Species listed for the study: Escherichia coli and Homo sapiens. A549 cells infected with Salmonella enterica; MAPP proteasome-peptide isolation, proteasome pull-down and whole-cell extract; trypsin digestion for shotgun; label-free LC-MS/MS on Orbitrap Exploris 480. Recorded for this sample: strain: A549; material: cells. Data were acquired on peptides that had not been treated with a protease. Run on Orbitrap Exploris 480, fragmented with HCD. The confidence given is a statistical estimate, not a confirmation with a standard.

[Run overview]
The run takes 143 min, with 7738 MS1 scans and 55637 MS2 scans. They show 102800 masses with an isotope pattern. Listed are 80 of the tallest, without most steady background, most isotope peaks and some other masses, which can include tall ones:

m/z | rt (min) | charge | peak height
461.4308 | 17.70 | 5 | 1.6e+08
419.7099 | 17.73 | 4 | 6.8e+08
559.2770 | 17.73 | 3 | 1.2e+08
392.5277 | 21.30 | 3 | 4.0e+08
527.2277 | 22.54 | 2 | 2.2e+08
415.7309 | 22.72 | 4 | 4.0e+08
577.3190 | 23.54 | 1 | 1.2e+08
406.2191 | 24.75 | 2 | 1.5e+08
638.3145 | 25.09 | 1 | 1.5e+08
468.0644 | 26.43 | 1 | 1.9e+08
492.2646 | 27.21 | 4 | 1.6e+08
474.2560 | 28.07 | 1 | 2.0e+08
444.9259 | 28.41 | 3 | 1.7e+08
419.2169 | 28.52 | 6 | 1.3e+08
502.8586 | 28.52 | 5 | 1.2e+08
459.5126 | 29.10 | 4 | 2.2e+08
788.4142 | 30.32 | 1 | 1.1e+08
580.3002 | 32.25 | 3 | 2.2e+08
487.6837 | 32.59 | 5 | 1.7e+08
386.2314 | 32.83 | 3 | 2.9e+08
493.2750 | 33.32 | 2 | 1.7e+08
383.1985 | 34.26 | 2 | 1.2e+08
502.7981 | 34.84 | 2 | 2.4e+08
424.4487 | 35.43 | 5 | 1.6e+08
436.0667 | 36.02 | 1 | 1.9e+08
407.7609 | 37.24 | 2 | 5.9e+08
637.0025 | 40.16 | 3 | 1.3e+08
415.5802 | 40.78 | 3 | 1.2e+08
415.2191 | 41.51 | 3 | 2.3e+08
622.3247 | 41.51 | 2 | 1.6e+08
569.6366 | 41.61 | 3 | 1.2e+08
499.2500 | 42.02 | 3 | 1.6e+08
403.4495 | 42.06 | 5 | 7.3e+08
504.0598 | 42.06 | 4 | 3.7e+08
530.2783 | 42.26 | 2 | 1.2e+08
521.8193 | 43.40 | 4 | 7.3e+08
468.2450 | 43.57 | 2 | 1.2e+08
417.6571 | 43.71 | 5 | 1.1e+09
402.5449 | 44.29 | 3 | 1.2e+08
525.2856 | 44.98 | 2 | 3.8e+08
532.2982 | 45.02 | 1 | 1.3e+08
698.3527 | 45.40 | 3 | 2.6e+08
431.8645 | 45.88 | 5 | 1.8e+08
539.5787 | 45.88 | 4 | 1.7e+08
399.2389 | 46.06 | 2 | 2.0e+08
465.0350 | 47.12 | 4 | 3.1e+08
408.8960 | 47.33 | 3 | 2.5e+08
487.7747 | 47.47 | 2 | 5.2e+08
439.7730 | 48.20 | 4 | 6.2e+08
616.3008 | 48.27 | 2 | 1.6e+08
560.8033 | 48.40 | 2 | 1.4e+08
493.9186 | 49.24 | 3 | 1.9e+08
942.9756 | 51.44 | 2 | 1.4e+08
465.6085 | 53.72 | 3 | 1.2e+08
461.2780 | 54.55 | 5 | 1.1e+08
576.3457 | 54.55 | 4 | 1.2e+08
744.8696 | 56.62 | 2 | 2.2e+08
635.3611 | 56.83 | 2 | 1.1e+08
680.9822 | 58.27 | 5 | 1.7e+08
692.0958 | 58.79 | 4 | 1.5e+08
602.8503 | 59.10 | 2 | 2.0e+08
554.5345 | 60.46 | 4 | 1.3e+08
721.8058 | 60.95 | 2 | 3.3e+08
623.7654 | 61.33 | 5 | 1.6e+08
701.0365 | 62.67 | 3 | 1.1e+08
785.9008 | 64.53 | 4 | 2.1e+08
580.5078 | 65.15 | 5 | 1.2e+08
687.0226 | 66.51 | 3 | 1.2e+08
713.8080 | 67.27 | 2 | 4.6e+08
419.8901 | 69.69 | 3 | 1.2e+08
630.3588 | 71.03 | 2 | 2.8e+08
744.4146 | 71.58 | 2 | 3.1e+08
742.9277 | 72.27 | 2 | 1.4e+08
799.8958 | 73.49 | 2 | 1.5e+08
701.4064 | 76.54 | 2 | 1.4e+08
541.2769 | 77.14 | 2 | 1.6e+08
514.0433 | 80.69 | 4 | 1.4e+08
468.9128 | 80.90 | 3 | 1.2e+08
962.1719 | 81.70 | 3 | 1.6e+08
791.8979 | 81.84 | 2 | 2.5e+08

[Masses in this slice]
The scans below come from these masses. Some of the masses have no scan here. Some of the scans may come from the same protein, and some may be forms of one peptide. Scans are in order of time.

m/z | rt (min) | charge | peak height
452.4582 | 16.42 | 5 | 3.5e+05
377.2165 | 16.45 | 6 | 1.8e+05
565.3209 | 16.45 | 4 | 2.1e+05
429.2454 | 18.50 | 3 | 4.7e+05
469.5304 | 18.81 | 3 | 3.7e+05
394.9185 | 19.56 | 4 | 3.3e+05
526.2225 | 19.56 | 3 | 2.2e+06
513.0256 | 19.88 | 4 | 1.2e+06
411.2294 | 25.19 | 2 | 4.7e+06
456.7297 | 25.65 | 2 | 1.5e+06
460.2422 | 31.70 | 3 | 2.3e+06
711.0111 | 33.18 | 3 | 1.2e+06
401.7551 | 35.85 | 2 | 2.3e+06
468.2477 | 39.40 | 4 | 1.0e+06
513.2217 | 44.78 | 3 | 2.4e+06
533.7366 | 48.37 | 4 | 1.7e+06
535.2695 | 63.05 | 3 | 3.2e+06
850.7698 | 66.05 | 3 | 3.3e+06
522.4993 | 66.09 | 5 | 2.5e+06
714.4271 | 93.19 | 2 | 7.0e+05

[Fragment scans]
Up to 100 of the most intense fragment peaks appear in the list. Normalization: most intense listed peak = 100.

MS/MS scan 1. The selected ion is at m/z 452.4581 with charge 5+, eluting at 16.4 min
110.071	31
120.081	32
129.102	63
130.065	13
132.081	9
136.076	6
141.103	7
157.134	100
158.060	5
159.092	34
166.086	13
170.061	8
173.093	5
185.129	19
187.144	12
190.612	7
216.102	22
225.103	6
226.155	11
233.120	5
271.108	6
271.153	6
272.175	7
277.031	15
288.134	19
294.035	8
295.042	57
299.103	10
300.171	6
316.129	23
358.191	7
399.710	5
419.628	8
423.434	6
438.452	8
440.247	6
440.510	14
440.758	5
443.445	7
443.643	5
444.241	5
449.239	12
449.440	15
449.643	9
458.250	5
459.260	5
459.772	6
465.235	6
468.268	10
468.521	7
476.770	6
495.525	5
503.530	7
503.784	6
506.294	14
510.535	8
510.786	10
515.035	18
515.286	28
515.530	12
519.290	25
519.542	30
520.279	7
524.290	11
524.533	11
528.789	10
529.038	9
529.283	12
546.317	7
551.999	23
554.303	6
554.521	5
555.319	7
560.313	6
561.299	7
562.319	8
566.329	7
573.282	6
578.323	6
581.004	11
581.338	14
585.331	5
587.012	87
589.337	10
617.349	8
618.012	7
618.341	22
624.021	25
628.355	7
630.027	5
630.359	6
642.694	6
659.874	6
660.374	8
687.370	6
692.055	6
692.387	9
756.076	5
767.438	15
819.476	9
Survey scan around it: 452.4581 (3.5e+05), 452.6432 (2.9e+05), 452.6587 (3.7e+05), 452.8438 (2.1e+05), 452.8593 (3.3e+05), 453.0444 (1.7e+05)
Possible sequences:
  ALWEPKSKNASKVANKGKSKS - 90%
Matched peaks: 157.13 (a2), 587.01 (y17+++), 159.09 (immonium W), 185.13 (b2), 767.44 (y15++), 506.29 (y5), 692.39 (y19+++ isotope), 819.48 (y8), 660.37 (y13++ isotope), 630.36 (y18+++ isotope), 554.30 (b10-H2O++), 459.77 (y9++), 692.06 (y19+++), 659.87 (y13++), 440.25 (y13+++), 630.03 (y18+++)

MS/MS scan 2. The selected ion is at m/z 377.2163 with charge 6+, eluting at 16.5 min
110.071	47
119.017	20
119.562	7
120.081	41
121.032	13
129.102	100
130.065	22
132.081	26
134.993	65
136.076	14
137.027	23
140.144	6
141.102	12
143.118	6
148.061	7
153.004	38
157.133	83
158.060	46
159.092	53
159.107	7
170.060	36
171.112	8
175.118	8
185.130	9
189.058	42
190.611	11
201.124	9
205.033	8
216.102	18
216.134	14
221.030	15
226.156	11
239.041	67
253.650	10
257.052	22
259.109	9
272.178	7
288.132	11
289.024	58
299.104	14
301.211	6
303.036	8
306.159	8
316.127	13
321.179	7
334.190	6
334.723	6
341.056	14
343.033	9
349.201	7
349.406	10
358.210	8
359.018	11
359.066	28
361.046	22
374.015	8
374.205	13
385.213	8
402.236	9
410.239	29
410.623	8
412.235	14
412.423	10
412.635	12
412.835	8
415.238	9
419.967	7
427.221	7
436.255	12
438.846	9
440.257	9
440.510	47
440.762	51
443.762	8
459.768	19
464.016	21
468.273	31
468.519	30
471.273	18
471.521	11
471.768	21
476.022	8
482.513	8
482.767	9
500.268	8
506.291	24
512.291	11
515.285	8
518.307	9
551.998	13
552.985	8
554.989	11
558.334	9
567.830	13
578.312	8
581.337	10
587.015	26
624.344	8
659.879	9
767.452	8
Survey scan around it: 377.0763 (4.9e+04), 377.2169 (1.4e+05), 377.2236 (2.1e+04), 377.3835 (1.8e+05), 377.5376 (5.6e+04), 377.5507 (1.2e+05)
Same neutral mass as scan 1, at another charge and at about the same time. Shared peaks include that scan's b2, y5, y9++, y13++, y13+++, y15++ and y17+++.
Possible sequences:
  ALWEPKSKNASKVANKGKSKS - 90%
Matched peaks: 157.13 (a2), 159.09 (immonium W), 410.24 (y8++), 587.02 (y17+++), 506.29 (y5), 459.77 (y9++), 216.13 (y2-H2O), 253.65 (y5++), 558.33 (y11-H2O++), 659.88 (y13++), 185.13 (b2), 440.26 (y13+++), 402.24 (y12+++), 767.45 (y15++), 321.18 (y3)

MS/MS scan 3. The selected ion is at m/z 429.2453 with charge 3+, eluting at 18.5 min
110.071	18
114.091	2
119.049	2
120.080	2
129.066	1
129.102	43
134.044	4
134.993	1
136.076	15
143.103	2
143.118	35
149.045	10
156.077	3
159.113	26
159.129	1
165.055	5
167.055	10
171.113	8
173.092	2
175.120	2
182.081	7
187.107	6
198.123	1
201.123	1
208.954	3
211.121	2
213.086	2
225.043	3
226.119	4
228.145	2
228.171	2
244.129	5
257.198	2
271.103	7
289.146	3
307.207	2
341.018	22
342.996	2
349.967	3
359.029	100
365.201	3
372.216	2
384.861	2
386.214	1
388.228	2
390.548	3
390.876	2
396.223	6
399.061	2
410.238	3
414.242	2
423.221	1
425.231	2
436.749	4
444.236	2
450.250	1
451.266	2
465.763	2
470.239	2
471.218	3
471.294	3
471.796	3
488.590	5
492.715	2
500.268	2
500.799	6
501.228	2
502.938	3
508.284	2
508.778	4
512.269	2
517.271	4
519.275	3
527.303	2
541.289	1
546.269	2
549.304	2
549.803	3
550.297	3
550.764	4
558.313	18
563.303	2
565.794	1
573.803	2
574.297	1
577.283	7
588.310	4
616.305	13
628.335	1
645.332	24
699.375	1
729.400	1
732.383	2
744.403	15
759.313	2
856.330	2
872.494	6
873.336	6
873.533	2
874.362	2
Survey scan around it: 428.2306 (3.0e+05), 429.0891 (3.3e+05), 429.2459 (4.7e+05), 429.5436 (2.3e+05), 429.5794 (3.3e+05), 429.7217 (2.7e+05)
Possible sequences:
  GLDKKVGAERNV - 99%
Matched peaks: 143.12 (a2), 645.33 (y6), 558.31 (y10++), 744.40 (y7), 171.11 (b2), 872.49 (y8), 500.80 (y9++), 396.22 (b4-H2O), 436.75 (y8++), 517.27 (y4), 588.31 (y5), 471.29 (int(DKKV)), 410.24 (y11+++), 549.80 (y10-NH3++), 549.30 (y10-H2O++), 388.23 (y3)

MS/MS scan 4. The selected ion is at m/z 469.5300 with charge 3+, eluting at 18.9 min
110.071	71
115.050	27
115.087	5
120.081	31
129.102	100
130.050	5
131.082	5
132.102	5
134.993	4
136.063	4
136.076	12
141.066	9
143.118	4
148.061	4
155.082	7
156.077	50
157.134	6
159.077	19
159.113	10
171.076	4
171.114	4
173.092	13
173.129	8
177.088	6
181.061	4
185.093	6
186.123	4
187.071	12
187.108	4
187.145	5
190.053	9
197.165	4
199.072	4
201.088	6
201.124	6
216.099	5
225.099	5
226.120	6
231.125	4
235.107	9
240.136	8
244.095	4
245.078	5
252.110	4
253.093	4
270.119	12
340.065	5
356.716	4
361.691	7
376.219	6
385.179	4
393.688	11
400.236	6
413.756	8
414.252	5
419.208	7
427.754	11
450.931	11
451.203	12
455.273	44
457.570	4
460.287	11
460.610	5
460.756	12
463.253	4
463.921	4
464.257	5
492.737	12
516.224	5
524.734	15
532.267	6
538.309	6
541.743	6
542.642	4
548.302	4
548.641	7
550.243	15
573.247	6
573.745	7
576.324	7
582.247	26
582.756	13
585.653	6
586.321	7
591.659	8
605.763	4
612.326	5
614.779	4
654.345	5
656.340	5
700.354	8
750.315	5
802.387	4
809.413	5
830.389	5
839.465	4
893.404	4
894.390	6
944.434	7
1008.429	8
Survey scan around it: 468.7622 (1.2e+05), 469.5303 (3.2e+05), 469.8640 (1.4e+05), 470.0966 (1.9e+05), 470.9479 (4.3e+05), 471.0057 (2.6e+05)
Possible sequences:
  GGEDFDNRM(ox)VNH - 99%
Matched peaks: 110.07 (immonium H), 156.08 (y1), 120.08 (immonium F), 115.05 (b2), 582.25 (y9++), 524.73 (y8++), 451.20 (y7++), 270.12 (y2), 492.74 (y8-CH4SO++), 393.69 (y6++), 361.69 (y6-CH4SO++), 573.75 (y9-NH3++), 573.25 (y9-H2O++), 216.10 (a3), 516.22 (y4), 244.10 (b3), 253.09 (y2-NH3), 252.11 (y2-H2O), 385.18 (y6-NH3++)

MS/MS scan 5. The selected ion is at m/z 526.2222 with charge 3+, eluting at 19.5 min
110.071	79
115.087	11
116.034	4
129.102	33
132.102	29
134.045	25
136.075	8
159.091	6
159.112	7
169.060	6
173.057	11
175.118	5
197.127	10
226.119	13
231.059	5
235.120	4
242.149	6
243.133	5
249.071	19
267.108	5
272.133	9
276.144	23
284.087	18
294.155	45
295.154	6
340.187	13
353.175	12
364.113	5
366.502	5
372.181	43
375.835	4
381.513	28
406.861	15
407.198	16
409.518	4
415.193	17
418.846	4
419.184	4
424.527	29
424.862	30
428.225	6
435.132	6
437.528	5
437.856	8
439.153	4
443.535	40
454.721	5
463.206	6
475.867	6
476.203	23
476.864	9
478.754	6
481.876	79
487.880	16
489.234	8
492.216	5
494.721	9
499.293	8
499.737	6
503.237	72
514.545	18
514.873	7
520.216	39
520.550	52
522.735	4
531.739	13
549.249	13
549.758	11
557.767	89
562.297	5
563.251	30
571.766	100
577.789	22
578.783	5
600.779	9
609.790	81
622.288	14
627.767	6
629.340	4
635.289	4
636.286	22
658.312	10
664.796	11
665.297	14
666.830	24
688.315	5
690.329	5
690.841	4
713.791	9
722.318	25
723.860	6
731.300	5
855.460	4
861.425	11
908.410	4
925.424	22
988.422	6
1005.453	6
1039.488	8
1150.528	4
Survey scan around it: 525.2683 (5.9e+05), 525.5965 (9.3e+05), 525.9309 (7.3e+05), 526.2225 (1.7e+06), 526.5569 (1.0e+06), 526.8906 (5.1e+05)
Possible sequences:
  RDGYGRWNHEGDD - 99%
Matched peaks: 571.77 (b9++), 110.07 (immonium H), 503.24 (b8++), 520.55 (parent-NH3+++), 520.22 (parent-H2O+++), 563.25 (b9-NH3++), 134.05 (y1), 722.32 (b12++), 636.29 (b10++), 249.07 (y2), 665.30 (b11++ isotope), 549.25 (b5), 353.18 (b6++), 664.80 (b11++), 272.13 (b2), 494.72 (b8-NH3++), 713.79 (b12-NH3++), 136.08 (immonium Y), 159.09 (immonium W), 1005.45 (b8), 627.77 (b10-NH3++), 435.13 (y4), 231.06 (y2-H2O), 492.22 (b4), 688.32 (b6-NH3), 439.15 (int(HEGD)), 116.03 (y1-H2O)

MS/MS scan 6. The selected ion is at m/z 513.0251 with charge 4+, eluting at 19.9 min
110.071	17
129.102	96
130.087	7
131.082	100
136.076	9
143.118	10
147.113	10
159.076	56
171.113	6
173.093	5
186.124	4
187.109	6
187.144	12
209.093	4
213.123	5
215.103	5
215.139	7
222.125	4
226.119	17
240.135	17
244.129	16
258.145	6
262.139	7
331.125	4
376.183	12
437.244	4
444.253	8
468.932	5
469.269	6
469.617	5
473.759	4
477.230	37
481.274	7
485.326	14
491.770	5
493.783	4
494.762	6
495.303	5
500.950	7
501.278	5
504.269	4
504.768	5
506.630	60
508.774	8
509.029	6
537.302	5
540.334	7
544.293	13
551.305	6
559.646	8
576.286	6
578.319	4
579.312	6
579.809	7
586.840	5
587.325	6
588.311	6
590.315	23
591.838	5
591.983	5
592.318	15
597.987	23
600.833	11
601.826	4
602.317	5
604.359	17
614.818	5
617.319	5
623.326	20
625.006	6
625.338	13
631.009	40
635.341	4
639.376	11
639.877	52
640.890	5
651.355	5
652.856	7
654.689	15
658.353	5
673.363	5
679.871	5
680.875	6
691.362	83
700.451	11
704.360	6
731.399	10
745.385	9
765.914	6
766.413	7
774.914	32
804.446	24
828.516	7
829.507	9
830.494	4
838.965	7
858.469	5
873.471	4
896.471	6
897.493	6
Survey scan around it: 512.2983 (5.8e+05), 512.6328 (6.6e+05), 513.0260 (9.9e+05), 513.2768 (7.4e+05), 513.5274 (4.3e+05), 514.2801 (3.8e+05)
Possible sequences:
  SAVDKSTGKENKITITNDK - 99%
Matched peaks: 131.08 (a2), 129.10 (y1-H2O), 691.36 (y6), 159.08 (b2), 631.01 (y17+++), 477.23 (y4), 774.91 (y14++), 804.45 (y7), 590.32 (y5), 597.99 (y16+++), 623.33 (b12++), 240.14 (b3-H2O), 244.13 (y2-H2O), 654.69 (y18+++), 376.18 (y3), 187.14 (int(IT-CO)), 147.11 (y1), 731.40 (y13++), 143.12 (int(AV-CO)), 508.77 (parent-NH3++++), 559.65 (y15+++), 838.97 (y15++), 215.14 (int(IT)), 766.41 (y14-H2O++ isotope), 579.81 (y10-NH3++), 262.14 (y2), 130.09 (y1-NH3), 171.11 (int(AV)), 588.31 (y10++), 680.88 (y12++), 579.31 (y10-H2O++), 258.15 (b3), 765.91 (y14-H2O++), 187.11 (int(VD-CO)), 509.03 (parent-NH3++++ isotope), 896.47 (y16++), 614.82 (b12-NH3++), 215.10 (int(VD)), 679.87 (b13++), 186.12 (int(GK)), 331.13 (int(TND))

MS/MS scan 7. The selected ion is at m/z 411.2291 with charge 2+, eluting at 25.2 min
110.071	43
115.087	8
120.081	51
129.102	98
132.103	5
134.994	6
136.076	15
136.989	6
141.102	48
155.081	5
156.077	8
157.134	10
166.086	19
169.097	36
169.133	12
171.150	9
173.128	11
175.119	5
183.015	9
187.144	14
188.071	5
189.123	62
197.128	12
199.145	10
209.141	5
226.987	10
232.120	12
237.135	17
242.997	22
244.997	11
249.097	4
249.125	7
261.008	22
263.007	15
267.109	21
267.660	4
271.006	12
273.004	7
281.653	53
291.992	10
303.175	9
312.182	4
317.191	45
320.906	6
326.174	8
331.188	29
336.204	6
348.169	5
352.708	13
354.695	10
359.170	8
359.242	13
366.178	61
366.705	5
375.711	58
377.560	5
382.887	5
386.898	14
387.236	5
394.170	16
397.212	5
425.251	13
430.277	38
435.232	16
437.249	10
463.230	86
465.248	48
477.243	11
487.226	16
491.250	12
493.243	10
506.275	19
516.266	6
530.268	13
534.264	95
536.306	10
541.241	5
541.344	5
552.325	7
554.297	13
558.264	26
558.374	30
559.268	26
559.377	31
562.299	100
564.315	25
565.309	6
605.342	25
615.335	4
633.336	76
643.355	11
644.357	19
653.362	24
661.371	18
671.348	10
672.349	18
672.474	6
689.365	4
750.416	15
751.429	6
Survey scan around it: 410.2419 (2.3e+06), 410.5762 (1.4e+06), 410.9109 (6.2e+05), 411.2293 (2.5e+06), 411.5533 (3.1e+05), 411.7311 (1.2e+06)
Possible sequences:
  APVEHVVA - 99%
Matched peaks: 562.30 (int(PVEHV)), 534.26 (b5), 463.23 (int(PVEH)), 633.34 (b6), 189.12 (y2), 366.18 (int(VEH)), 375.71 (y7++), 141.10 (a2), 465.25 (int(VEHV)), 110.07 (immonium H), 169.10 (b2), 605.34 (a6), 653.36 (y6), 506.28 (a5), 661.37 (int(PVEHVV)), 750.42 (y7), 425.25 (y4), 554.30 (y5), 336.20 (int(HVV)), 348.17 (int(VEH-H2O)), 397.21 (b4), 366.71 (b7++)

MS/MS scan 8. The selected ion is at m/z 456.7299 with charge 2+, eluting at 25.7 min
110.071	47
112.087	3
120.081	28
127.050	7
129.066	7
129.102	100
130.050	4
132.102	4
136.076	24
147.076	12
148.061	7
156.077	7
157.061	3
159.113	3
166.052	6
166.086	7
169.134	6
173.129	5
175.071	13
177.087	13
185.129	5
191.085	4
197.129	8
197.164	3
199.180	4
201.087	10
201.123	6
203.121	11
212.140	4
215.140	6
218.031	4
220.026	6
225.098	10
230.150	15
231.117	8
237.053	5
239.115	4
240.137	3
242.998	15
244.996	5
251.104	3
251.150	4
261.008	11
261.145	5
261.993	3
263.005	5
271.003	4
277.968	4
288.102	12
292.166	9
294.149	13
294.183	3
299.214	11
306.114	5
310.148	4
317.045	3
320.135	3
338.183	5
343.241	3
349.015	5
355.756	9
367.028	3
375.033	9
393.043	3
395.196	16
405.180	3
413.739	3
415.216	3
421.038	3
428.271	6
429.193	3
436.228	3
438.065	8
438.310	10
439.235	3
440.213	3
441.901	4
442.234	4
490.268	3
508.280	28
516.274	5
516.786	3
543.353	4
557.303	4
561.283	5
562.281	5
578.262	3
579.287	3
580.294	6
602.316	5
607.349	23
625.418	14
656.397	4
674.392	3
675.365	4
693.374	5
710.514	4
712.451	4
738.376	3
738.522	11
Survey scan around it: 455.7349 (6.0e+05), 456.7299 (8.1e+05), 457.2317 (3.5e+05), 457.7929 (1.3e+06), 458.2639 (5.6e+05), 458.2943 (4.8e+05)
Possible sequences:
  SSMVLTKM(ox) - 99%
Matched peaks: 508.28 (y4), 607.35 (y5), 395.20 (y3), 230.15 (y2-CH4SO), 175.07 (b2), 294.15 (y2), 288.10 (b3-H2O), 147.08 (a2), 166.05 (y1), 306.11 (b3), 543.35 (y5-CH4SO), 674.39 (y6-CH4SO), 157.06 (b2-H2O), 490.27 (y4-H2O), 405.18 (b4)

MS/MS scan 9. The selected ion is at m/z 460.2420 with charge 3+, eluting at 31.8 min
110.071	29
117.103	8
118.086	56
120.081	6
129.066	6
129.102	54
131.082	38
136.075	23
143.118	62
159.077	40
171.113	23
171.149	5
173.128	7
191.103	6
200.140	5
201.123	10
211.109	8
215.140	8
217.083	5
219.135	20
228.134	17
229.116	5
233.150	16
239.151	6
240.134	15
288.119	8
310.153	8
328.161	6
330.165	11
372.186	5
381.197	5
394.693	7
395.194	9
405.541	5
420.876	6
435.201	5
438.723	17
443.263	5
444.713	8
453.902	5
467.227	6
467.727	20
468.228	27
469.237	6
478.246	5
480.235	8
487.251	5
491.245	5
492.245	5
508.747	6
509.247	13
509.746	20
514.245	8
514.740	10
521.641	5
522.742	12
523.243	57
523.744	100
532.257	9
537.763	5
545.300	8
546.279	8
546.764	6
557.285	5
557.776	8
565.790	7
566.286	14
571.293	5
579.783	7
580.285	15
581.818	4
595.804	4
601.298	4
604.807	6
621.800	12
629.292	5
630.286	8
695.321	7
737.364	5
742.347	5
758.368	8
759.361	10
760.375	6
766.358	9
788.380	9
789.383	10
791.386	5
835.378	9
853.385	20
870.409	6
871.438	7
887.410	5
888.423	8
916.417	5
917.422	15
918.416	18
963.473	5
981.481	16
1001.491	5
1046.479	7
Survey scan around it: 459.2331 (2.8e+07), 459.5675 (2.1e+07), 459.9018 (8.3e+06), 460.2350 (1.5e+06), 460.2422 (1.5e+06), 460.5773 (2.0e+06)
Possible sequences:
  AVVQKSAYGFHTA - 99%
Matched peaks: 143.12 (a2), 110.07 (immonium H), 171.11 (b2), 136.08 (immonium Y), 853.39 (y8), 981.48 (y9), 532.26 (y5), 835.38 (y8-H2O), 766.36 (y7), 310.15 (y3-H2O), 514.25 (y5-H2O), 695.32 (y6), 328.16 (y3), 604.81 (y11++), 546.76 (y10-NH3++), 191.10 (y2), 120.08 (immonium F), 229.12 (y4-H2O++), 443.26 (int(VQKS)), 963.47 (y9-H2O), 491.25 (y9++), 595.80 (y11-H2O++)

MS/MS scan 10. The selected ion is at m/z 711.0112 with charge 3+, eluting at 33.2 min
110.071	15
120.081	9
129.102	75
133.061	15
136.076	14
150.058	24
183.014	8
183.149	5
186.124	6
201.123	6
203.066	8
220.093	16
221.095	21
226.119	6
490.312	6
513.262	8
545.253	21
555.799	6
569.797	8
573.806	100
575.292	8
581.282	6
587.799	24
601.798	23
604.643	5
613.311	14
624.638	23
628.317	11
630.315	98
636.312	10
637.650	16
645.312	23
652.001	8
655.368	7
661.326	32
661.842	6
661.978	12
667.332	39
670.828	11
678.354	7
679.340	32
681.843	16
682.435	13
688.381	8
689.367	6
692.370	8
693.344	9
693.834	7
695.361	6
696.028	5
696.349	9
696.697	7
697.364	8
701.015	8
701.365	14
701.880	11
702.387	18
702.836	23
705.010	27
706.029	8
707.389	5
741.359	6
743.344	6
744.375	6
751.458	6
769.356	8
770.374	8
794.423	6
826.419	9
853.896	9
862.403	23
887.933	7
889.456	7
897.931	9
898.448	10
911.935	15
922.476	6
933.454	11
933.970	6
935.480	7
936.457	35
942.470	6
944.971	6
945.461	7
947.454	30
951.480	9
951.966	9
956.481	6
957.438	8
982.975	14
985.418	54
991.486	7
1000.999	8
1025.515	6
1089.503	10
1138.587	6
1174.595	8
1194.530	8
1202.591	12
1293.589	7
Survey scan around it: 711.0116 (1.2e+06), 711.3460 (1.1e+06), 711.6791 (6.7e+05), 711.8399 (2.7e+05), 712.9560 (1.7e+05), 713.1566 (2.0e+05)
Possible sequences: none found

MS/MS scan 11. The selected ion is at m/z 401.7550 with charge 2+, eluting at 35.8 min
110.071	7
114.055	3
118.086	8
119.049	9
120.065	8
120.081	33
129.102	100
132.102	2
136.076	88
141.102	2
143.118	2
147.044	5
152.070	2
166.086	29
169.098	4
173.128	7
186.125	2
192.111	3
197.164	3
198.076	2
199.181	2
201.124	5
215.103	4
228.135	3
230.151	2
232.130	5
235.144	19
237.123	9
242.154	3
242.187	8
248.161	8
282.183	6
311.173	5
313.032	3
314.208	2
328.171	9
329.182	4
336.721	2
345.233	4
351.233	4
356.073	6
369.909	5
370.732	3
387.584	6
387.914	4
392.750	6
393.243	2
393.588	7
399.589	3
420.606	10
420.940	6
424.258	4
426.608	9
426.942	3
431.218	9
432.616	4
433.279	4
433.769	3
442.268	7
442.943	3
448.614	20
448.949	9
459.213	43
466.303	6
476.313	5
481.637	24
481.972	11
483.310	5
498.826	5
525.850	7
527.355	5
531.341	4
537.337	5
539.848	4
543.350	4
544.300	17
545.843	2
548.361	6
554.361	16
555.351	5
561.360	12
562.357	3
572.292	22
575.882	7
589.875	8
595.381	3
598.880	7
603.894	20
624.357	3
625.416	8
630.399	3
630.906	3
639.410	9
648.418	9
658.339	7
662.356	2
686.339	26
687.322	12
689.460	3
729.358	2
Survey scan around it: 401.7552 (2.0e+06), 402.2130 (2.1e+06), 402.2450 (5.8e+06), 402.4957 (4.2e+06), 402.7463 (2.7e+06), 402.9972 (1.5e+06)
Possible sequences: unidentified

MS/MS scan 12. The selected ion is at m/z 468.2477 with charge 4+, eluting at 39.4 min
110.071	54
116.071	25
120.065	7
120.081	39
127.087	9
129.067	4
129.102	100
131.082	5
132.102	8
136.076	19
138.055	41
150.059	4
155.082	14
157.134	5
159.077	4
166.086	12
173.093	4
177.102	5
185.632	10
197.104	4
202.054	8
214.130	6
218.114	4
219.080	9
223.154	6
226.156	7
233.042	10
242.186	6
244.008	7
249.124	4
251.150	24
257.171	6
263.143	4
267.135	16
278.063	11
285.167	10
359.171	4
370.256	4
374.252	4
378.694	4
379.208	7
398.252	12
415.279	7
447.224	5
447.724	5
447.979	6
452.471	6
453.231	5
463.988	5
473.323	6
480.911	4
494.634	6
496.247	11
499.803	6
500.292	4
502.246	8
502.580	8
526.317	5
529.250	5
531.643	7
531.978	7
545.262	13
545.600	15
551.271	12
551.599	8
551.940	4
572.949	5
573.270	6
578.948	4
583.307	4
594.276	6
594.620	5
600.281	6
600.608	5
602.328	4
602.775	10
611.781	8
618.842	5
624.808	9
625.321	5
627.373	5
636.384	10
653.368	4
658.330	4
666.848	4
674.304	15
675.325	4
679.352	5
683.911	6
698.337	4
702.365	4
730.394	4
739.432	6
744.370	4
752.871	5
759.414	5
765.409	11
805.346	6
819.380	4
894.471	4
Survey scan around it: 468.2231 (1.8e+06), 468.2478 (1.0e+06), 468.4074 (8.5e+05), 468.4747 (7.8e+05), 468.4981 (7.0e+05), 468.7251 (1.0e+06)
Possible sequences: unidentified

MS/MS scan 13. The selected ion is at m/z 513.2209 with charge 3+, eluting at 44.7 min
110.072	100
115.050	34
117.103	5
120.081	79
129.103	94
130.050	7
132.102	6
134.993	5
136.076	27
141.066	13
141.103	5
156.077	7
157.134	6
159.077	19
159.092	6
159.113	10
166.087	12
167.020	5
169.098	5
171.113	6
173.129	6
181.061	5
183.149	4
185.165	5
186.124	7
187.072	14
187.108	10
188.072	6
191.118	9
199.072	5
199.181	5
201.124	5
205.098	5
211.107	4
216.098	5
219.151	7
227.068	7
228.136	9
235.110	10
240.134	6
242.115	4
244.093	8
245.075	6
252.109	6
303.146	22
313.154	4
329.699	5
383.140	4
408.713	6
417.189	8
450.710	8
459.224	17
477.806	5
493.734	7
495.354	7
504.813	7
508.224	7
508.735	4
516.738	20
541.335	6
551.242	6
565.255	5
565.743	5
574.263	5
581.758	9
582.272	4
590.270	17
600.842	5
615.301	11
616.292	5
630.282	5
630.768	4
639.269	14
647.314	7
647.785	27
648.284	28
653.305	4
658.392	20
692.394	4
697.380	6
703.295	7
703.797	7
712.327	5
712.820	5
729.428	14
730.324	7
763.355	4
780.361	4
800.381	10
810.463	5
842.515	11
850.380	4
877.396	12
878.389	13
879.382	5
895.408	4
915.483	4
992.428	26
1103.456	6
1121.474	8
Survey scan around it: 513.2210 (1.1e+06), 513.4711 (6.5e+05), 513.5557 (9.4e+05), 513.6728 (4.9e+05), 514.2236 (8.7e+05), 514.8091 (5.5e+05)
Compared with scan 4, the neutral mass is about 131.07 Da heavier. Shared peaks include scan 4's b2 and b3. Moved by the same mass, divided by the ion's charge: scan 4's y6++ to 459.22 (y7++ here), y7++ to 516.74 (y8++ here), y8++ to 590.27 (y9++ here), y9++ to 647.79 (y10++ here).
Possible sequences:
  GGEDFDNRMVNHF - 99%
Matched peaks: 110.07 (immonium H), 120.08 (immonium F), 115.05 (b2), 648.28 (y10++ isotope), 647.79 (y10++), 303.15 (y2), 516.74 (y8++), 590.27 (y9++), 459.22 (y7++), 639.27 (y10-NH3++), 166.09 (y1), 581.76 (y9-NH3++), 417.19 (y3), 244.09 (b3), 1121.47 (b10), 450.71 (y7-NH3++), 703.80 (y11-NH3++), 508.22 (y8-NH3++), 703.30 (y11-H2O++), 1103.46 (b10-H2O), 216.10 (a3)

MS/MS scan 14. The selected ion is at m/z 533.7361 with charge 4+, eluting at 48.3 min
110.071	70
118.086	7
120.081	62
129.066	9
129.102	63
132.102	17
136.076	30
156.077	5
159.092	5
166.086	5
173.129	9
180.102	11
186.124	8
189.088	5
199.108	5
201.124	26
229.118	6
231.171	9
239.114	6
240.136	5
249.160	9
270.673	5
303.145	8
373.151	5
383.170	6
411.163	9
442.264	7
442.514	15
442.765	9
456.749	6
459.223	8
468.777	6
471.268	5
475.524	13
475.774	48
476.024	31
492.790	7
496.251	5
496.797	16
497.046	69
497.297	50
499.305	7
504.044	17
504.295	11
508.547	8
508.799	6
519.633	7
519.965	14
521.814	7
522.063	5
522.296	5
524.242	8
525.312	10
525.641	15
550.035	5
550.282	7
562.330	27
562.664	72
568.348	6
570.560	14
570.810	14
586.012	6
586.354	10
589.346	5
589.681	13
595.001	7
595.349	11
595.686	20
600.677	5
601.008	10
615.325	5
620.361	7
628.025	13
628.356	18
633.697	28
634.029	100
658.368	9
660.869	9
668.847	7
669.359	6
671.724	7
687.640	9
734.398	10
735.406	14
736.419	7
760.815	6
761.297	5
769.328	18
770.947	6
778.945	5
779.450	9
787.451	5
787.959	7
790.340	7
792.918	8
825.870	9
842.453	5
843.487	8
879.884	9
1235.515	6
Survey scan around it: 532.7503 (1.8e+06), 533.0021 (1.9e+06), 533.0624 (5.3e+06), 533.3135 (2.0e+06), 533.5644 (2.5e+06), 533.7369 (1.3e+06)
Compared with scan 13, this peptide measures about 594.27 Da heavier. Recurring here: that scan's y1, y2 and y7++.
Possible sequences:
  AGDTHLGGEDFDNRMVNHF - 80%
Matched peaks: 110.07 (immonium H), 120.08 (immonium F), 769.33 (y13++), 687.64 (y18+++), 825.87 (y14++), 129.07 (b2), 459.22 (y7++), 303.15 (y2), 760.82 (y13-NH3++), 166.09 (y1)

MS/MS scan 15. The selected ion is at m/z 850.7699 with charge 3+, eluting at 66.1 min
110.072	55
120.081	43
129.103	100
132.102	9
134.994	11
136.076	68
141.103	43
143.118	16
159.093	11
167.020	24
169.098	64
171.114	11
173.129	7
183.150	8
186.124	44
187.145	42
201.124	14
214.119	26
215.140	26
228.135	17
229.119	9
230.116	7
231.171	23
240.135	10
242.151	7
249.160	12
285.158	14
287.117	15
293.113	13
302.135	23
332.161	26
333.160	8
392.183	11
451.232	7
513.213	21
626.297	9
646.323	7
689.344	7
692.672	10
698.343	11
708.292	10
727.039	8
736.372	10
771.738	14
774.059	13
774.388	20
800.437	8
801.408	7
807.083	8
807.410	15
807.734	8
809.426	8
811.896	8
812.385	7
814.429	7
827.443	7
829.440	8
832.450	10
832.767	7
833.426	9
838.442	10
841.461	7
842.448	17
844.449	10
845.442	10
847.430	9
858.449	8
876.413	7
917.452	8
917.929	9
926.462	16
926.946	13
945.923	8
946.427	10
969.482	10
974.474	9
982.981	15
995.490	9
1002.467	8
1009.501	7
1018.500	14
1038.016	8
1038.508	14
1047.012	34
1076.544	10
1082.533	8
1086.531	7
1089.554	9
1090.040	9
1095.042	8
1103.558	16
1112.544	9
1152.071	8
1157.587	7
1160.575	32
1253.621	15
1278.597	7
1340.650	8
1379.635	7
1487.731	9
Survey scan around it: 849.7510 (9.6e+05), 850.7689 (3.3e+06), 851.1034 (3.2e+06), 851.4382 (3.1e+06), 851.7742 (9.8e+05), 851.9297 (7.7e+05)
Possible sequences:
  PAYFNDSQRQATKDAGTIAGLNVL - 99%
Matched peaks: 136.08 (immonium Y), 169.10 (b2), 120.08 (immonium F), 141.10 (a2), 1047.01 (b20++), 1160.58 (b22++), 332.16 (b3), 231.17 (y2), 1103.56 (b21++), 982.98 (b18++), 1018.50 (b19++), 285.16 (int(GLN)), 1038.51 (b20-NH3++), 974.47 (b18-NH3++), 132.10 (y1), 917.93 (b17-NH3++), 1152.07 (b22-NH3++), 1038.02 (b20-H2O++), 1095.04 (b21-NH3++), 1278.60 (b11), 230.12 (int(AGT)), 1009.50 (b19-H2O++), 1379.64 (b12), 242.15 (int(IAG))

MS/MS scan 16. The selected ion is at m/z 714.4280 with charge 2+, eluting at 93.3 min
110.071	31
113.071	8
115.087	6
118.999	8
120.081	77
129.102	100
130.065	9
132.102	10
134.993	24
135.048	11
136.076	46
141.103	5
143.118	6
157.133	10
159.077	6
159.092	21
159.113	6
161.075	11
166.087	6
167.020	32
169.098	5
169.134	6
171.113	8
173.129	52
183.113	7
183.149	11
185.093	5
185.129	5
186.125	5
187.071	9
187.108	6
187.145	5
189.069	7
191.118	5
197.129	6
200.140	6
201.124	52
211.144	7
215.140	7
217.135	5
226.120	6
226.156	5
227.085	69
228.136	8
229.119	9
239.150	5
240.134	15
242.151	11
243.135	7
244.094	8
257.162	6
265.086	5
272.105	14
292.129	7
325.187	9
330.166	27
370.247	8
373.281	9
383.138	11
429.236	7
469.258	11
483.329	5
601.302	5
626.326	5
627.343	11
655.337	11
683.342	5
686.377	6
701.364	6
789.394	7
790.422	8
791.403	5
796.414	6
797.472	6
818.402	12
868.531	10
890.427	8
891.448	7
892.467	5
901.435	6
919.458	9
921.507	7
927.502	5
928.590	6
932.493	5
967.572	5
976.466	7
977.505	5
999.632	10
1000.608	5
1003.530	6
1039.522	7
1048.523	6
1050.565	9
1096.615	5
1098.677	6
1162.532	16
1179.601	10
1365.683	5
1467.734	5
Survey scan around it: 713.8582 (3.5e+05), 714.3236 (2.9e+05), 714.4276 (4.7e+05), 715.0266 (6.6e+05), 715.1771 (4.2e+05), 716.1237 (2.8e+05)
Possible sequences:
  SLEVANSILQKIL - 99%
Matched peaks: 173.13 (a2), 201.12 (b2), 330.17 (b3), 132.10 (y1), 999.63 (y9), 373.28 (y3), 429.24 (b4), 183.11 (b2-H2O), 796.41 (b8-H2O), 928.59 (y8), 1098.68 (y10), 927.50 (b9), 483.33 (y4-H2O), 683.34 (b7-H2O)

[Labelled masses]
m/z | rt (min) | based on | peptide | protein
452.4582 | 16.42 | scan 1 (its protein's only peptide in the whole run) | ALWEPKSKNASKVANKGKSKS | C1D (rests on one peptide)
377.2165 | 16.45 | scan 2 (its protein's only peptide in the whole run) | ALWEPKSKNASKVANKGKSKS | C1D (rests on one peptide)
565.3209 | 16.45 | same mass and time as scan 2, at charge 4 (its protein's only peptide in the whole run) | ALWEPKSKNASKVANKGKSKS | C1D (rests on one peptide)
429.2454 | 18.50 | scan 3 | GLDKKVGAERNV | HSPA8
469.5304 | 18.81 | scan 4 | GGEDFDNRM(ox)VNH | HSPA8
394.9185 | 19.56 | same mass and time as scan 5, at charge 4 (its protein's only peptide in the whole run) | RDGYGRWNHEGDD | PNMA2 (rests on one peptide)
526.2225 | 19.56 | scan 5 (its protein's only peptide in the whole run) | RDGYGRWNHEGDD | PNMA2 (rests on one peptide)
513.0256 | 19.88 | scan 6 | SAVDKSTGKENKITITNDK | HSPA8
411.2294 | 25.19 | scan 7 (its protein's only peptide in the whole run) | APVEHVVA | NOB1 (rests on one peptide)
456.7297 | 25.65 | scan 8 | SSMVLTKM(ox) | HSPA8 (or a close relative)
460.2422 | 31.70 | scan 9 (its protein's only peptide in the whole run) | AVVQKSAYGFHTA | DYNLT3 (rests on one peptide)
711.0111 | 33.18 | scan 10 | unlabelled | -
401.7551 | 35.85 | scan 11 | unlabelled | -
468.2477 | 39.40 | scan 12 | unlabelled | -
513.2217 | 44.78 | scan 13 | GGEDFDNRMVNHF | HSPA8
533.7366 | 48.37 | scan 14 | AGDTHLGGEDFDNRMVNHF (uncertain) | HSPA8, if the peptide is right
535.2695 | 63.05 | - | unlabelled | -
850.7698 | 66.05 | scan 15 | PAYFNDSQRQATKDAGTIAGLNVL | HSPA8
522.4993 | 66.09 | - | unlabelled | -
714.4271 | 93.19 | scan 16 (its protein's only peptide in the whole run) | SLEVANSILQKIL | NT5C3A (rests on one peptide)

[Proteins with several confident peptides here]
- Scans 3, 4, 6, 8, 13 and 15: 6 peptides of Heat shock cognate 71 kDa protein (HSPA8, P11142). These scans cover residues 120-127, 147-170, 184-195, 229-241 and 489-507 of its 646 residues. 1 of the peptides could also come from a close relative. Scan 14 may belong here too.